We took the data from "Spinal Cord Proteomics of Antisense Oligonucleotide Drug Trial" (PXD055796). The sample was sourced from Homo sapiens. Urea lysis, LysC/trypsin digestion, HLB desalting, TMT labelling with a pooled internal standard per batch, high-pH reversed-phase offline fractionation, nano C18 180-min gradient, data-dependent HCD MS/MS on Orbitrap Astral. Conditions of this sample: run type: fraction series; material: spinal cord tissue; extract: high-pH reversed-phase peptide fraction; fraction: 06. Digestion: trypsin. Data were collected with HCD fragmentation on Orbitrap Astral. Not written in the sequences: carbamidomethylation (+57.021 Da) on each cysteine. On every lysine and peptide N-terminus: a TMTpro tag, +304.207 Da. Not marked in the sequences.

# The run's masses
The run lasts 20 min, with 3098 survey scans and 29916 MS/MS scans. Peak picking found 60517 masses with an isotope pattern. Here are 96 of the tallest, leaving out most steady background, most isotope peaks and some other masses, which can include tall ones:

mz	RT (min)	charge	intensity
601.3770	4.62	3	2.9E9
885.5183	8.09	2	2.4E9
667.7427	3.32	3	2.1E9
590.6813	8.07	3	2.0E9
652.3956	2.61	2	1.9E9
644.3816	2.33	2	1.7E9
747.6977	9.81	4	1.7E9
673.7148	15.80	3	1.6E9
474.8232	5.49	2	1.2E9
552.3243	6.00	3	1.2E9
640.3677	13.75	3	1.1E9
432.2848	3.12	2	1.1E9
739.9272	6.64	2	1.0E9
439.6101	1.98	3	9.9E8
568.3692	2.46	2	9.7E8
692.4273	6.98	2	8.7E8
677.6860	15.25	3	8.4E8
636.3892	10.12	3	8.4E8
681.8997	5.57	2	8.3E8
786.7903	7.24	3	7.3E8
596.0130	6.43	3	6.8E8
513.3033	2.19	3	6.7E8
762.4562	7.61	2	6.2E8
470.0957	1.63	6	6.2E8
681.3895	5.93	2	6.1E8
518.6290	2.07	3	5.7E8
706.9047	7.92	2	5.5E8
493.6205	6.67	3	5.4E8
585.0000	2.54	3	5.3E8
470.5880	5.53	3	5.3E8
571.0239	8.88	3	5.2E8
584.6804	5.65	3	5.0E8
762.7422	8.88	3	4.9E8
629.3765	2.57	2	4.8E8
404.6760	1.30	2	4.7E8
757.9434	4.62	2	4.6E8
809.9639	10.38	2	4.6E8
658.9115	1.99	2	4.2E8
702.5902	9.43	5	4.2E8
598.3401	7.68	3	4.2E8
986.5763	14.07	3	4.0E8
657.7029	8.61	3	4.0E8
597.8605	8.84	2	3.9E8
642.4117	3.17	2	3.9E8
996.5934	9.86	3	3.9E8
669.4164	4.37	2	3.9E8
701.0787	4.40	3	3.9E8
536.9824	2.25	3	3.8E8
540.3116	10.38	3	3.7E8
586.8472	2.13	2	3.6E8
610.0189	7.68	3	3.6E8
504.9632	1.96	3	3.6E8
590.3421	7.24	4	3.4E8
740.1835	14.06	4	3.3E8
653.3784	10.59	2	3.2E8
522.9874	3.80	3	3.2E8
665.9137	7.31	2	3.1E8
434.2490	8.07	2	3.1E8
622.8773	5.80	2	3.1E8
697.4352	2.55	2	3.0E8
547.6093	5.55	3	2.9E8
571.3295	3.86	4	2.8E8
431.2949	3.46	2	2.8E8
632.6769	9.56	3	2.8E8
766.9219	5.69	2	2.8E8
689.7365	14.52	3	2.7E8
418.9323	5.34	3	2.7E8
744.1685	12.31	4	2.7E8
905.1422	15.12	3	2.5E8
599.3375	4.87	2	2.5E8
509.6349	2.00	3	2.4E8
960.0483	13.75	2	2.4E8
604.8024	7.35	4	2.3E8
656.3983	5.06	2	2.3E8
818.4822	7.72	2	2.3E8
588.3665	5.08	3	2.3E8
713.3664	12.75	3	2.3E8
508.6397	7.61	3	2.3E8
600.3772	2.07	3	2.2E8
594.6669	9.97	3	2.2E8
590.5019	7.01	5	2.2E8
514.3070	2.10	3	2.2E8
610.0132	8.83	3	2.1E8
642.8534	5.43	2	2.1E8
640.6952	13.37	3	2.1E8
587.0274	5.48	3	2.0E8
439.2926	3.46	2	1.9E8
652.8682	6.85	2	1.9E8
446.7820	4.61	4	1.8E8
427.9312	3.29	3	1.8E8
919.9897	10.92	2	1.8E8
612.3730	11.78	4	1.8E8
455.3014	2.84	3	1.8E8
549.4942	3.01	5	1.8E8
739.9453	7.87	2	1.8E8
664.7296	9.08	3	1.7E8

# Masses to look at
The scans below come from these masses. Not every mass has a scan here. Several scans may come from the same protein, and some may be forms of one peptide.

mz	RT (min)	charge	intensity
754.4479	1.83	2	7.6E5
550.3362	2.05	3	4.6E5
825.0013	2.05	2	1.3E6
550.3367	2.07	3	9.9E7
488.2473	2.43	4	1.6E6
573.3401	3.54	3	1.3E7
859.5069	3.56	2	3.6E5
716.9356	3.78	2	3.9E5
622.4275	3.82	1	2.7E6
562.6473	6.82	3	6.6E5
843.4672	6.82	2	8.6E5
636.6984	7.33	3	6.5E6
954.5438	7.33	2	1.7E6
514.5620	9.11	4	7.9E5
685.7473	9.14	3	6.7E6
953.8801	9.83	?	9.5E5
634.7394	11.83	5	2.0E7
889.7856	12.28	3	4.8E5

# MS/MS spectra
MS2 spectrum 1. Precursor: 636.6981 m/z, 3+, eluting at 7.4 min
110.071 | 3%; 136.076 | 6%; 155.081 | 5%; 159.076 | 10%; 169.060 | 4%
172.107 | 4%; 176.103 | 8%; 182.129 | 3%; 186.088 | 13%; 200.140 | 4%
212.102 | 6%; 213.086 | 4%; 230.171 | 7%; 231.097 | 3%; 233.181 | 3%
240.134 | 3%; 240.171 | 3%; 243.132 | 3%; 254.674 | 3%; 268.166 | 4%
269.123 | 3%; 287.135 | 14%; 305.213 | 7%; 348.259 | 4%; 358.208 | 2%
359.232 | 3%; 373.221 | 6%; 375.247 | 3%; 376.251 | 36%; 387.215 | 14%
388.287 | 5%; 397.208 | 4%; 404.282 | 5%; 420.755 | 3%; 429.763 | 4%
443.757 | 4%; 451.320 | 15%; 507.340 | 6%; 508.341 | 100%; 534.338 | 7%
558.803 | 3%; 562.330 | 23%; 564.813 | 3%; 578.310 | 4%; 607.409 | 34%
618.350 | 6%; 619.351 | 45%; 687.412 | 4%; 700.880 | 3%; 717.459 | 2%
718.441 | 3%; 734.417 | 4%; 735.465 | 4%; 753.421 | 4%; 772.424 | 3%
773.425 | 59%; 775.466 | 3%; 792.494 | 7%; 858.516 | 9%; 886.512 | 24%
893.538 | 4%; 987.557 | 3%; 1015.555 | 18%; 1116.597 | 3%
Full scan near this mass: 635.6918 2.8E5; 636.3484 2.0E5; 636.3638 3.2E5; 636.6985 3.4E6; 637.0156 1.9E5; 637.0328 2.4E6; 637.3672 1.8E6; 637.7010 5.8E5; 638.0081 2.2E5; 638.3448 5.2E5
Shortlist:
- AWGPGLETGQVGK 99%
From: Filamin-C (FLNC, Q14315)
Fragment ions:
y2	508.341
b5	773.425
b3	619.351
b1	376.251
y3	607.409
b6	886.512
b2	562.330
b7	1015.555
y1	451.320
internal TGQ	287.135
internal GQ	186.088
internal TG	159.076
a6	858.516
intact tag	305.213
a2	534.338
y5	792.494
internal GPG	212.102
internal GP	155.081
internal ET-18	213.086
a1	348.259
internal PGLE	397.208
internal PGL	268.166
y6	893.538
y4	735.465
y5-17	775.466
a7	987.557
y2(2+)	254.674
internal TGQ-18	269.123
internal LE	243.132
b8	1116.597
y4-17	718.441
internal ET	231.097
y4-18	717.459

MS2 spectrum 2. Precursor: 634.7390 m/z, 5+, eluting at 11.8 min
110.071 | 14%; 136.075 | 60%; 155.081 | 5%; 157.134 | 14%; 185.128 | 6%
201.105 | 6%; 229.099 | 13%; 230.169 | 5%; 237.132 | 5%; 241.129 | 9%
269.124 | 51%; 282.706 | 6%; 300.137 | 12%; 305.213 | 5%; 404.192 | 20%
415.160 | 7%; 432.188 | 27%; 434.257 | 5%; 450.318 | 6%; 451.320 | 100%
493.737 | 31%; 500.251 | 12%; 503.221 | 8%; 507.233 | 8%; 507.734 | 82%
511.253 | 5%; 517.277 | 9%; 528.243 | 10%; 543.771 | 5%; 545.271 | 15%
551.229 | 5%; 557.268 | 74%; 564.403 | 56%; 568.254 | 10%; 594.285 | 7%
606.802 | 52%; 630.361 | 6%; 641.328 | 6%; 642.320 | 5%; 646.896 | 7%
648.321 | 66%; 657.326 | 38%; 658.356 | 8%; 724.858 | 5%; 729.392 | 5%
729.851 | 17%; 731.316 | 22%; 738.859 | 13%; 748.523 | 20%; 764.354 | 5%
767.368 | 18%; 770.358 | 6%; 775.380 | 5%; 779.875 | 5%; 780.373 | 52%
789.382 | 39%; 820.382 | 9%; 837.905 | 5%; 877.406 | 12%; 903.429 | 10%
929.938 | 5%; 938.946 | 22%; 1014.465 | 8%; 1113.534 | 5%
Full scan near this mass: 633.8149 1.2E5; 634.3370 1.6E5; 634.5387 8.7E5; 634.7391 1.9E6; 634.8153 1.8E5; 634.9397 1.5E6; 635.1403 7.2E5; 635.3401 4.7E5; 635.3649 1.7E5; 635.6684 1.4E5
Shortlist:
- ECPEGHVVTYTPMAPGNYLIAIK via the M+1 peak 99%
From: Filamin-C (FLNC, Q14315)
Fragment ions:
y1	451.320
b6(2+)	507.734
b7(2+)	557.268
b9-18(2+)	648.321
Imm-Y	136.075
y2	564.403
b11-18(2+)	780.373
b8(2+)	606.802
internal PGN	269.124
b11(2+)	789.382
b9(2+)	657.326
internal PGNY	432.188
b14(2+)	938.946
y4	748.523
b10-18(2+)	729.851
internal PGNYL	545.271
internal IA-28	157.134
Imm-H	110.071
internal PM	229.099
b10(2+)	738.859
b5	877.406
internal PMA	300.137
b13(2+)	903.429
internal PMAPGN	568.254
b4	820.382
internal PGNYLI	658.356
b6	1014.465
b2	594.285
y9(2+)	646.896
internal PM-28	201.105
internal IA	185.128
y2(2+)	282.706
b1	434.257
internal PG	155.081
b12(2+)	837.905
intact tag	305.213
b7	1113.534
internal HV	237.132
b14-18(2+)	929.938

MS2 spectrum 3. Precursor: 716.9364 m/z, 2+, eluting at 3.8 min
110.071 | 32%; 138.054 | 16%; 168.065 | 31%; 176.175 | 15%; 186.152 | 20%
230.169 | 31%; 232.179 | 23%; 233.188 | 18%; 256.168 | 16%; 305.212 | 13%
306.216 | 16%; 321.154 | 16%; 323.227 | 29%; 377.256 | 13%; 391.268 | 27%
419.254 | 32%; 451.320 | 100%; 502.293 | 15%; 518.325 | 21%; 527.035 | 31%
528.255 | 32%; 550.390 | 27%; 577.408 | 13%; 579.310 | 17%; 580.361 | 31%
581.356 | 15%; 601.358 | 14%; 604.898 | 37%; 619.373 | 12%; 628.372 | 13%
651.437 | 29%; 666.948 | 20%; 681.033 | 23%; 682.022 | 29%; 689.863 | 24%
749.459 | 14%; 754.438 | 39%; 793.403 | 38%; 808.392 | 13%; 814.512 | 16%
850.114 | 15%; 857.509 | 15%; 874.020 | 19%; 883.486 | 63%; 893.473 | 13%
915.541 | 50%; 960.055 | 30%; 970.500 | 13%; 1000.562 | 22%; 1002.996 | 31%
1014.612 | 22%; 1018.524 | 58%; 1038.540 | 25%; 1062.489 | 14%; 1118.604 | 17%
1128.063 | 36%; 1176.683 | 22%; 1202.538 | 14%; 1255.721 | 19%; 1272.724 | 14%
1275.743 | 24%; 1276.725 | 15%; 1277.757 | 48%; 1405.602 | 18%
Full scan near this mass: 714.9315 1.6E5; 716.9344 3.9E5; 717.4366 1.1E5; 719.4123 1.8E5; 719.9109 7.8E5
Shortlist:
- NVTYTVK 99%
From: Filamin-C (FLNC, Q14315)
Fragment ions:
y1	451.320
b5	883.486
y5	915.541
b1	419.254
y3	651.437
a1	391.268
y2	550.390
y6	1014.612
b2	518.325
y4	814.512
b3-18	601.358
intact tag	305.212
b3	619.373

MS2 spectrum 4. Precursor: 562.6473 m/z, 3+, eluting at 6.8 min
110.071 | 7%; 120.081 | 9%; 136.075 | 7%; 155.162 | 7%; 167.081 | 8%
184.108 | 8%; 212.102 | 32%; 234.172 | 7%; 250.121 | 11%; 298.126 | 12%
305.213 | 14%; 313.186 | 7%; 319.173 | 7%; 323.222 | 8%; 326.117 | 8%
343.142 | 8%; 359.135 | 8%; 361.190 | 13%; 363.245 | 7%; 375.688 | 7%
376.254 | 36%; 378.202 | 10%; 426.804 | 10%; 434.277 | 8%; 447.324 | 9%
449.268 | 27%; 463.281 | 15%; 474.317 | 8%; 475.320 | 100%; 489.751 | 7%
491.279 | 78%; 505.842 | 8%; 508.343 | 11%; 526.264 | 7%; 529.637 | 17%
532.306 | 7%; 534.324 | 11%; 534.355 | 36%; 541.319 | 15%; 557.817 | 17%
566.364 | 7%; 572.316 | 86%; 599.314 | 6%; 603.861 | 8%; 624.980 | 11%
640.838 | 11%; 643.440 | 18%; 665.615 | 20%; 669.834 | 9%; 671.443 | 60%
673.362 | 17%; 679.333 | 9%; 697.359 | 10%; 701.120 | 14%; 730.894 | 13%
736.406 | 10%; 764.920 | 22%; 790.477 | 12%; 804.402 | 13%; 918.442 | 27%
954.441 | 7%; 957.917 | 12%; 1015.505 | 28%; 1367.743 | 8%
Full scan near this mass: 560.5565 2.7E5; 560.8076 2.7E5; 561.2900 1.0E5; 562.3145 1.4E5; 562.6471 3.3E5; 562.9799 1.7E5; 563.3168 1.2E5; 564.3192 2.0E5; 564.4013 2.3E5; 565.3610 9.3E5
Shortlist:
- AVPVPNMTPSGVGR 99%
From: Pyridoxal-dependent decarboxylase domain-containing protein 1 (PDXDC1, Q6P996)
Fragment ions:
b2	475.320
y6	572.316
b4	671.443
b1	376.254
y10	1015.505
y9	918.442
y7	673.362
intact tag	305.213
y8	804.402
a2	447.324
internal PNM	343.142

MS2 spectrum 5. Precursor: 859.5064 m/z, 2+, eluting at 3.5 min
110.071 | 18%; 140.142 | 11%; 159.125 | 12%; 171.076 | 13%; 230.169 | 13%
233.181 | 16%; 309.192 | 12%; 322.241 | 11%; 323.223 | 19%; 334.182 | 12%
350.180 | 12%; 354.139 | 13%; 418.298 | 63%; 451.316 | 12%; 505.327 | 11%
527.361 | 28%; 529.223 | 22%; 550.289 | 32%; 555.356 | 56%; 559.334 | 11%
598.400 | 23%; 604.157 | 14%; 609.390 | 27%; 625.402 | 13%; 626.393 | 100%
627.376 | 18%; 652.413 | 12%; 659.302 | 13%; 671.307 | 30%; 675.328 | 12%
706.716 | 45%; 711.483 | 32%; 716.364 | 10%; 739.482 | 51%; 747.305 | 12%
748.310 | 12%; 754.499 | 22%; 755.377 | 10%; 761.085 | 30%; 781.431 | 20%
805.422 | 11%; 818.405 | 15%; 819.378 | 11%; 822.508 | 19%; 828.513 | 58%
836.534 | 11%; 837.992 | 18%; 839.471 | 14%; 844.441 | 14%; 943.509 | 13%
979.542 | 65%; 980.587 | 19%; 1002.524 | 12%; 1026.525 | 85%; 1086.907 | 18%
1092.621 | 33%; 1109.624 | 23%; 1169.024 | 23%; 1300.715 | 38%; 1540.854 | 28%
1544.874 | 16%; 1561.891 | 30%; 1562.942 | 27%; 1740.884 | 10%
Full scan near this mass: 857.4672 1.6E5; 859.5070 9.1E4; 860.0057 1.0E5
Shortlist:
- IHALPTGDASK 99%
From: Filamin-C (FLNC, Q14315)
Fragment ions:
b3	626.393
y7	979.542
b1	418.298
b2	555.356
b4	739.482
y10	1300.715
y8	1092.621
a4	711.483
a2	527.361
y3	609.390
a3	598.400
b8	1109.624
internal PTGDAS	529.223
y5	781.431
Imm-H	110.071
y1	451.316
b5	836.534

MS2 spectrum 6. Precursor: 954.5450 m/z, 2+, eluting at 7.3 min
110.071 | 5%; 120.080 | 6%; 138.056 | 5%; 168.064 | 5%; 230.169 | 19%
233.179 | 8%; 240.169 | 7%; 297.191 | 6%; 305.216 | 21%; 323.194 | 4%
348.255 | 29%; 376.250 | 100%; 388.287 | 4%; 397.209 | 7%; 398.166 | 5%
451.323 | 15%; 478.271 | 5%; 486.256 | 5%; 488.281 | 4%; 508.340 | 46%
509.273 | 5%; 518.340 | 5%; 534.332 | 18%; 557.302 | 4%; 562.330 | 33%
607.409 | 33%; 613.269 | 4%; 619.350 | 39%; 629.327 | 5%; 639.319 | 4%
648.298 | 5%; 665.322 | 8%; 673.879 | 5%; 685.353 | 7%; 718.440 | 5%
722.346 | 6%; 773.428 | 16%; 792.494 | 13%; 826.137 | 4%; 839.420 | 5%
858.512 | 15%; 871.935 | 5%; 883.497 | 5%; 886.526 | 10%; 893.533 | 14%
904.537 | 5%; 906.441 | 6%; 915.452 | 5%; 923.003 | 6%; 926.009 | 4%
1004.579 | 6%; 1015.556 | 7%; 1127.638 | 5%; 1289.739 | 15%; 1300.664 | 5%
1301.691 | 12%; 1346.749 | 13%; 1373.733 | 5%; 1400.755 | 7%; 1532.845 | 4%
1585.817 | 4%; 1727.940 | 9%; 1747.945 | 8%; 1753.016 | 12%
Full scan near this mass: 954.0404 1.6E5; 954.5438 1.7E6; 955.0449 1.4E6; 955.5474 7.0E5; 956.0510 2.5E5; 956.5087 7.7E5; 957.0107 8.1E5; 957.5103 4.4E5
Same neutral mass as scan 1, at another charge and at about the same time. The peaks in common include that scan's b5, b6, b7, y1, y2, y3, y5 and y6.
Shortlist:
- AWGPGLETGQVGK 99%
From: Filamin-C (FLNC, Q14315)
Fragment ions:
b1	376.250
y2	508.340
b3	619.350
y3	607.409
b2	562.330
a1	348.255
intact tag	305.216
a2	534.332
b5	773.428
y1	451.323
y10	1289.739
a6	858.512
y6	893.533
y5	792.494
y11	1346.749
b10	1301.691
b6	886.526
b7	1015.556
internal PGLE	397.209
b11	1400.755
y7-18	1004.579
y4-17	718.440
y11(2+)	673.879
y12	1532.845

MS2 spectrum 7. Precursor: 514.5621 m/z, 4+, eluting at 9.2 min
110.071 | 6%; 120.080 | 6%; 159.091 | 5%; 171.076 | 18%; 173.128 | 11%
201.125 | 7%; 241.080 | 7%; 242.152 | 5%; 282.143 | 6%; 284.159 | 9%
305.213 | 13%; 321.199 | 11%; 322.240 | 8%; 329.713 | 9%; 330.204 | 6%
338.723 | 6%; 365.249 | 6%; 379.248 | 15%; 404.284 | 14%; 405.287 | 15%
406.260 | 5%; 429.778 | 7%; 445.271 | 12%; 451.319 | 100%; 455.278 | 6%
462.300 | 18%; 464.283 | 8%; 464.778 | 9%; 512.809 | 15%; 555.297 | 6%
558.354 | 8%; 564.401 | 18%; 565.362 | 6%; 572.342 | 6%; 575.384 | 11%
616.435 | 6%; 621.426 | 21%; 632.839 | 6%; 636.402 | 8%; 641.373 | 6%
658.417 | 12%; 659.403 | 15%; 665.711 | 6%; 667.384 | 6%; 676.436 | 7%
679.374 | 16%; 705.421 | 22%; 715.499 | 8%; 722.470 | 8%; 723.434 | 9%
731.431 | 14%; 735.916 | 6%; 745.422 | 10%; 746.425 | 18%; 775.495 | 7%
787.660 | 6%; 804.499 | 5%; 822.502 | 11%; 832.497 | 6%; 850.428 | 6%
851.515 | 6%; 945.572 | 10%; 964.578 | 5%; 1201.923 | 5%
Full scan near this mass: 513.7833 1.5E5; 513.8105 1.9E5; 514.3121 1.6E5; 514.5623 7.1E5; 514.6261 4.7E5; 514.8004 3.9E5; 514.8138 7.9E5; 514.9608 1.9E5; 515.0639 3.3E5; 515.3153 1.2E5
Shortlist:
- R(+0.98)LTVTSLQETGLK 90%
From: Filamin-C (FLNC, Q14315)
Fragment ions:
y1	451.319
y3	621.426
b1	462.300
y2	564.401
b11(2+)	746.425
b4-18(2+)	379.248
b3-17	659.403
intact tag	305.213
b3-18	658.417
b2	575.384
internal TV-28	173.128
b6-18	945.572
b3-18(2+)	329.713
y4	722.470
b2-17	558.354
b3	676.436
b5-18(2+)	429.778
b4	775.495
internal TV	201.125
b3-17(2+)	330.204
b9(2+)	667.384
b3(2+)	338.723
y5	851.515
internal LQ	242.152

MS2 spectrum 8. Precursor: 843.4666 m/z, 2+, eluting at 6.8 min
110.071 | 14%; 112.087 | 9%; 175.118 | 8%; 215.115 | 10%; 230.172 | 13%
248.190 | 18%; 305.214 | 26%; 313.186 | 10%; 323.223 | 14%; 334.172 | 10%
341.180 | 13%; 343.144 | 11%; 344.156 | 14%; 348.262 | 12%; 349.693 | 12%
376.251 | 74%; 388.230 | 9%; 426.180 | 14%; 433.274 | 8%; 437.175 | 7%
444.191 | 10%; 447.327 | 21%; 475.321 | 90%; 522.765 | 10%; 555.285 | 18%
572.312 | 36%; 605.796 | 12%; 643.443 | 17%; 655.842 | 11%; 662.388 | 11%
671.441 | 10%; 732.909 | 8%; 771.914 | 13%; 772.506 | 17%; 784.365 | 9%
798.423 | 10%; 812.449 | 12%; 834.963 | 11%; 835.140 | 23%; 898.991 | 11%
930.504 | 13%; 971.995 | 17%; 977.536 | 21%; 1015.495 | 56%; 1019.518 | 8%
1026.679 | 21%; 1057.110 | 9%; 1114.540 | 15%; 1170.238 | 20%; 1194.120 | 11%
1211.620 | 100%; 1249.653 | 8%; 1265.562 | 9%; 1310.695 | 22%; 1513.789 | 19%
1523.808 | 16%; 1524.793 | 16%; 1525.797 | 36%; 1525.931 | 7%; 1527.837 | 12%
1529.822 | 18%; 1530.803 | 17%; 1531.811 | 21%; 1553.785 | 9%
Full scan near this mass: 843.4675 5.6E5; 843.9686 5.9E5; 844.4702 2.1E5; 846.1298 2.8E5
The same neutral mass as scan 4, in a different charge state and at about the same time. Shared peaks include that scan's b1, b2, b4, y6 and y10.
Shortlist:
- AVPVPNMTPSGVGR 90%
From: Pyridoxal-dependent decarboxylase domain-containing protein 1 (PDXDC1, Q6P996)
Fragment ions:
y12	1211.620
b2	475.321
b1	376.251
y10	1015.495
y6	572.312
intact tag	305.214
y13	1310.695
a2	447.327
y6-17	555.285
a4	643.443
internal PSGV	341.180
a1	348.262
y13(2+)	655.842
p-17(2+)	834.963
internal PNM	343.144
b4	671.441
internal PNMT	444.191
y2-17	215.115
Imm-R-17	112.087
y4	388.230
y1	175.118

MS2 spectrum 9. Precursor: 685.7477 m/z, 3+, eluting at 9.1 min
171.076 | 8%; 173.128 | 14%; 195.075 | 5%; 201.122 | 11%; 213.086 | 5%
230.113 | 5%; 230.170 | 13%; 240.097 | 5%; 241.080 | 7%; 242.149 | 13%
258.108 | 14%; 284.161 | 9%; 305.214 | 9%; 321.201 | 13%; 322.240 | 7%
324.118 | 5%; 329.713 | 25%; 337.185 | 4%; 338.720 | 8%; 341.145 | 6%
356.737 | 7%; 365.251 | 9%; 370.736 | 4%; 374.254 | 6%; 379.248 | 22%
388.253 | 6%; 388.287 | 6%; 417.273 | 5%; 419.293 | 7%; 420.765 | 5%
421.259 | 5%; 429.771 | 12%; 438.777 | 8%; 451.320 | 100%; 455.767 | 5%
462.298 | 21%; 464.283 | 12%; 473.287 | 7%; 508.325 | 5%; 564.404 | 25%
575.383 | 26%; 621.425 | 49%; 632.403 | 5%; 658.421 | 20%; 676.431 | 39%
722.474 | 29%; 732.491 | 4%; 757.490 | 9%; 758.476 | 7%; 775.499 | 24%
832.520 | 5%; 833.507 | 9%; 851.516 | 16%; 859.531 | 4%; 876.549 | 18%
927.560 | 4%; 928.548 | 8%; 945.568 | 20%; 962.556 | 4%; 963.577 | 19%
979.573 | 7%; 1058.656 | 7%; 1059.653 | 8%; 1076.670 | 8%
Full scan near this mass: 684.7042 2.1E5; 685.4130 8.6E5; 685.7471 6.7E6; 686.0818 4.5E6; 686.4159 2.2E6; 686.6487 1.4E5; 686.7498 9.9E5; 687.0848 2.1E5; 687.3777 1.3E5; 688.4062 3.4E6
Same neutral mass as scan 7, in a different charge state and at about the same time. The peaks in common include scan 7's b3, b3(2+), b4, y1, y2, y3, y4 and y5.
Shortlist:
- R(+0.98)LTVTSLQETGLK 90%
From: Filamin-C (FLNC, Q14315)
Fragment ions:
y1	451.320
y3	621.425
b3	676.431
y4	722.474
b2	575.383
b3-18(2+)	329.713
y2	564.404
b4	775.499
b4-18(2+)	379.248
b1	462.298
b3-18	658.421
b6-18	945.568
b6	963.577
b5	876.549
y5	851.516
internal TV-28	173.128
internal QE	258.108
internal LQ	242.149
b5-18(2+)	429.771
internal TV	201.122
intact tag	305.214
b4-18	757.490
y5-18	833.507
b3(2+)	338.720
b5(2+)	438.777
b7	1076.670
b7-18 M+1	1059.653
b7-18	1058.656
b4-17	758.476
y6	979.573
b6-18(2+)	473.287
b4(2+)	388.253
internal QE-18	240.097
internal QE-28	230.113
y6-17	962.556

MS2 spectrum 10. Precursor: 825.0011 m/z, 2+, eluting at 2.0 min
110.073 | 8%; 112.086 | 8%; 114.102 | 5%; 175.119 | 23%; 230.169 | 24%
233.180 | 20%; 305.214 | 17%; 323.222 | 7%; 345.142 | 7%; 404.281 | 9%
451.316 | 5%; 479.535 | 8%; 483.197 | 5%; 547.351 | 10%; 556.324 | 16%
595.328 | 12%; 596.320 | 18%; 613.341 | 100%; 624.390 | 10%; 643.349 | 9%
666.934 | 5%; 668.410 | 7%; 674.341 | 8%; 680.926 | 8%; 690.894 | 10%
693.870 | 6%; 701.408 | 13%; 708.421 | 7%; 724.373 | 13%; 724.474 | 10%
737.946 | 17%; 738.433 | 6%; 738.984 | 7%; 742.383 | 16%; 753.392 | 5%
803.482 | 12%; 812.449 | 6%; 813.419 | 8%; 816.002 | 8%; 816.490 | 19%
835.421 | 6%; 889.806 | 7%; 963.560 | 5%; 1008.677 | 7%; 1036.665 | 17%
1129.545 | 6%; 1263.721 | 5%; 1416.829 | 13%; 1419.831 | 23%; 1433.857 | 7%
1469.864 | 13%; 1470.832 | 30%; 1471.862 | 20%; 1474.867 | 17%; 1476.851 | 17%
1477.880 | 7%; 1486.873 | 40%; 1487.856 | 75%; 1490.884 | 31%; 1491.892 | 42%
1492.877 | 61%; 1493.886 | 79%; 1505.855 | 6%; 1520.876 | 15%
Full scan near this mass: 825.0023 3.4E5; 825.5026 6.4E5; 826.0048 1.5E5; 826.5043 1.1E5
Shortlist:
- VKAEGPGLNR 99%
From: Filamin-C (FLNC, Q14315)
Fragment ions:
y6	613.341
y1	175.119
p-17(2+)	816.490
y6-17	596.320
b4	1036.665
b9(2+)	737.946
intact tag	305.214
y5	556.324
y7	742.383
y7-18	724.373
b7(2+)	624.390
b5(2+)	547.351
b1	404.281
y8	813.419
b8(2+)	680.926
p-18(2+)	816.002
Imm-R-17	112.086

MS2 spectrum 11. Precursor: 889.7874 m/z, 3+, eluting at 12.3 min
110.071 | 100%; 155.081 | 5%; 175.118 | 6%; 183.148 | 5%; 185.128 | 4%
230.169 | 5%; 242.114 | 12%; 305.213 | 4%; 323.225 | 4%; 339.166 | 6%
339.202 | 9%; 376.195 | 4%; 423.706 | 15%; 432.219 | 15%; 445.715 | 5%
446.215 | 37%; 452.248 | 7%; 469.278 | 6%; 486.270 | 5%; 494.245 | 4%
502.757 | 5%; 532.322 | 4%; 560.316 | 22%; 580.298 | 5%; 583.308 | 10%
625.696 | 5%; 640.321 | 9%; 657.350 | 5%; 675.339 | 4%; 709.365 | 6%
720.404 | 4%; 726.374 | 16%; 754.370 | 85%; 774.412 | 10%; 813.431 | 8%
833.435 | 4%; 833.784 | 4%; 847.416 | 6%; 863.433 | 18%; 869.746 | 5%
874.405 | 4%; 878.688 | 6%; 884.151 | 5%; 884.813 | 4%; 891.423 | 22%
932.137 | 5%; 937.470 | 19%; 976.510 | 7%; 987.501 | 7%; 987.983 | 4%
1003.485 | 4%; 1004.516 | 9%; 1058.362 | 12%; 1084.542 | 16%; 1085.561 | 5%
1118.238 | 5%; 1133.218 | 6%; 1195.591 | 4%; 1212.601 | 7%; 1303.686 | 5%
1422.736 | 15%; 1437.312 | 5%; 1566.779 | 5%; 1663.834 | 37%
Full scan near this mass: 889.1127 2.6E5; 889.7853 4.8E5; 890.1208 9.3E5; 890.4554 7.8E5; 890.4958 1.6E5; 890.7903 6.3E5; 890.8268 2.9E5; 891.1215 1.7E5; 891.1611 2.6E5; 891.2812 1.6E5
Shortlist:
- YDGNHIPGSPLQFYVDAINSR 99%
From: Filamin-C (FLNC, Q14315)
Fragment ions:
Imm-H	110.071
b4	754.370
y15	1663.834
b5(2+)	446.215
b5	891.423
y5	560.316
y8	937.470
a5	863.433
y9	1084.542
a4	726.374
y12	1422.736
internal PGS	242.114
y7	774.412
b2	583.308
b6	1004.516
b3	640.321
internal PLQ	339.202
b6-17	987.501
y10	1212.601
a6	976.510
internal PGSPL	452.248
y1	175.118
internal PGSP	339.166
b6(2+)	502.757
internal PG	155.081
y14	1566.779
internal PLQF	486.270
b5-17	874.405
y10-17	1195.591
y6	675.339
y3	376.195
b6-17(2+)	494.245
intact tag	305.213
internal AI	185.128

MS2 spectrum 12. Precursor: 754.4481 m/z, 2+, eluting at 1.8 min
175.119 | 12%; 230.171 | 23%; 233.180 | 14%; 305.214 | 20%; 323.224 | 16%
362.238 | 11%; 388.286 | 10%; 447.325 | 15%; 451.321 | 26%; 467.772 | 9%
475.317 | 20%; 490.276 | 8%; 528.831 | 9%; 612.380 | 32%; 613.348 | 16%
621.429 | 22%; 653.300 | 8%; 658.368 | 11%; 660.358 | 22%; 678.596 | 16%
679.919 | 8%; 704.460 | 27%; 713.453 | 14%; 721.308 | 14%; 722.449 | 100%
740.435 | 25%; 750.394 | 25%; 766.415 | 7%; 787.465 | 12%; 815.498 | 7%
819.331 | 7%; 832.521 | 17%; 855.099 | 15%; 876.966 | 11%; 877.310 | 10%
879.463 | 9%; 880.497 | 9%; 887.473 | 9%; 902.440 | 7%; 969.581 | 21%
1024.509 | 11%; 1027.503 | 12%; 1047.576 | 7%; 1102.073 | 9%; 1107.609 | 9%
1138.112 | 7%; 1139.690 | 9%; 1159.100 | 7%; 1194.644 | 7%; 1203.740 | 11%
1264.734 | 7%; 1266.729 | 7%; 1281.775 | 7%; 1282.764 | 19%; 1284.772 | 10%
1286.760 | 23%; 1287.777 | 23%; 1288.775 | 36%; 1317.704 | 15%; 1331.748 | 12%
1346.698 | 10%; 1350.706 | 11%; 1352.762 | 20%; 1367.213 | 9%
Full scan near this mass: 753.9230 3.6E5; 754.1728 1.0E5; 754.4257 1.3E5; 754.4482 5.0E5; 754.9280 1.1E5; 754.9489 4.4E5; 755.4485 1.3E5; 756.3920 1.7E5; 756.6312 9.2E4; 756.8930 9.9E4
Shortlist:
- GLHQM(+15.99)GIK 99%
From: Filamin-C (FLNC, Q14315)
Fragment ions:
p-64(2+)	722.449
b3	612.380
y4-64	704.460
y1	451.321
b4	740.435
y3	621.429
y6-64	969.581
b2	475.317
intact tag	305.214
y5-64	832.521
a2	447.325
b1	362.238
b5	887.473
b6-64	880.497

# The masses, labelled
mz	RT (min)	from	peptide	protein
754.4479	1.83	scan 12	GLHQM(+15.99)GIK	FLNC
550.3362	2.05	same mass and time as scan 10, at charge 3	VKAEGPGLNR	FLNC
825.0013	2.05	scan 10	VKAEGPGLNR	FLNC
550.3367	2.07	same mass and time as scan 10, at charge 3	VKAEGPGLNR	FLNC
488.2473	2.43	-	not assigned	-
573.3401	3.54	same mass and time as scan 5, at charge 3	IHALPTGDASK	FLNC
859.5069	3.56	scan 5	IHALPTGDASK	FLNC
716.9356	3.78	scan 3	NVTYTVK	FLNC
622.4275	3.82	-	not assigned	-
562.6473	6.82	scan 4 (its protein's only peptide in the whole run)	AVPVPNMTPSGVGR	PDXDC1 (rests on one peptide)
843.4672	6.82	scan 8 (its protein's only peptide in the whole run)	AVPVPNMTPSGVGR	PDXDC1 (rests on one peptide)
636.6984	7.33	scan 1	AWGPGLETGQVGK	FLNC
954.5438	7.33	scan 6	AWGPGLETGQVGK	FLNC
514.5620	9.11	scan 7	R(+0.98)LTVTSLQETGLK	FLNC
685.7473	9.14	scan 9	R(+0.98)LTVTSLQETGLK	FLNC
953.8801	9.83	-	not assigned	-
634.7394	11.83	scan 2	ECPEGHVVTYTPMAPGNYLIAIK via the M+1 peak	FLNC
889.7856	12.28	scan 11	YDGNHIPGSPLQFYVDAINSR	FLNC

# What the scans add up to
- Scans 1, 2, 3, 5, 6, 7, 9, 10, 11 and 12: 8 peptides of Filamin-C (FLNC, Q14315). These scans cover residues 576-588, 870-879, 1628-1638, 1832-1860, 2410-2422, 2554-2576 and 2693-2699 of its 2725 residues.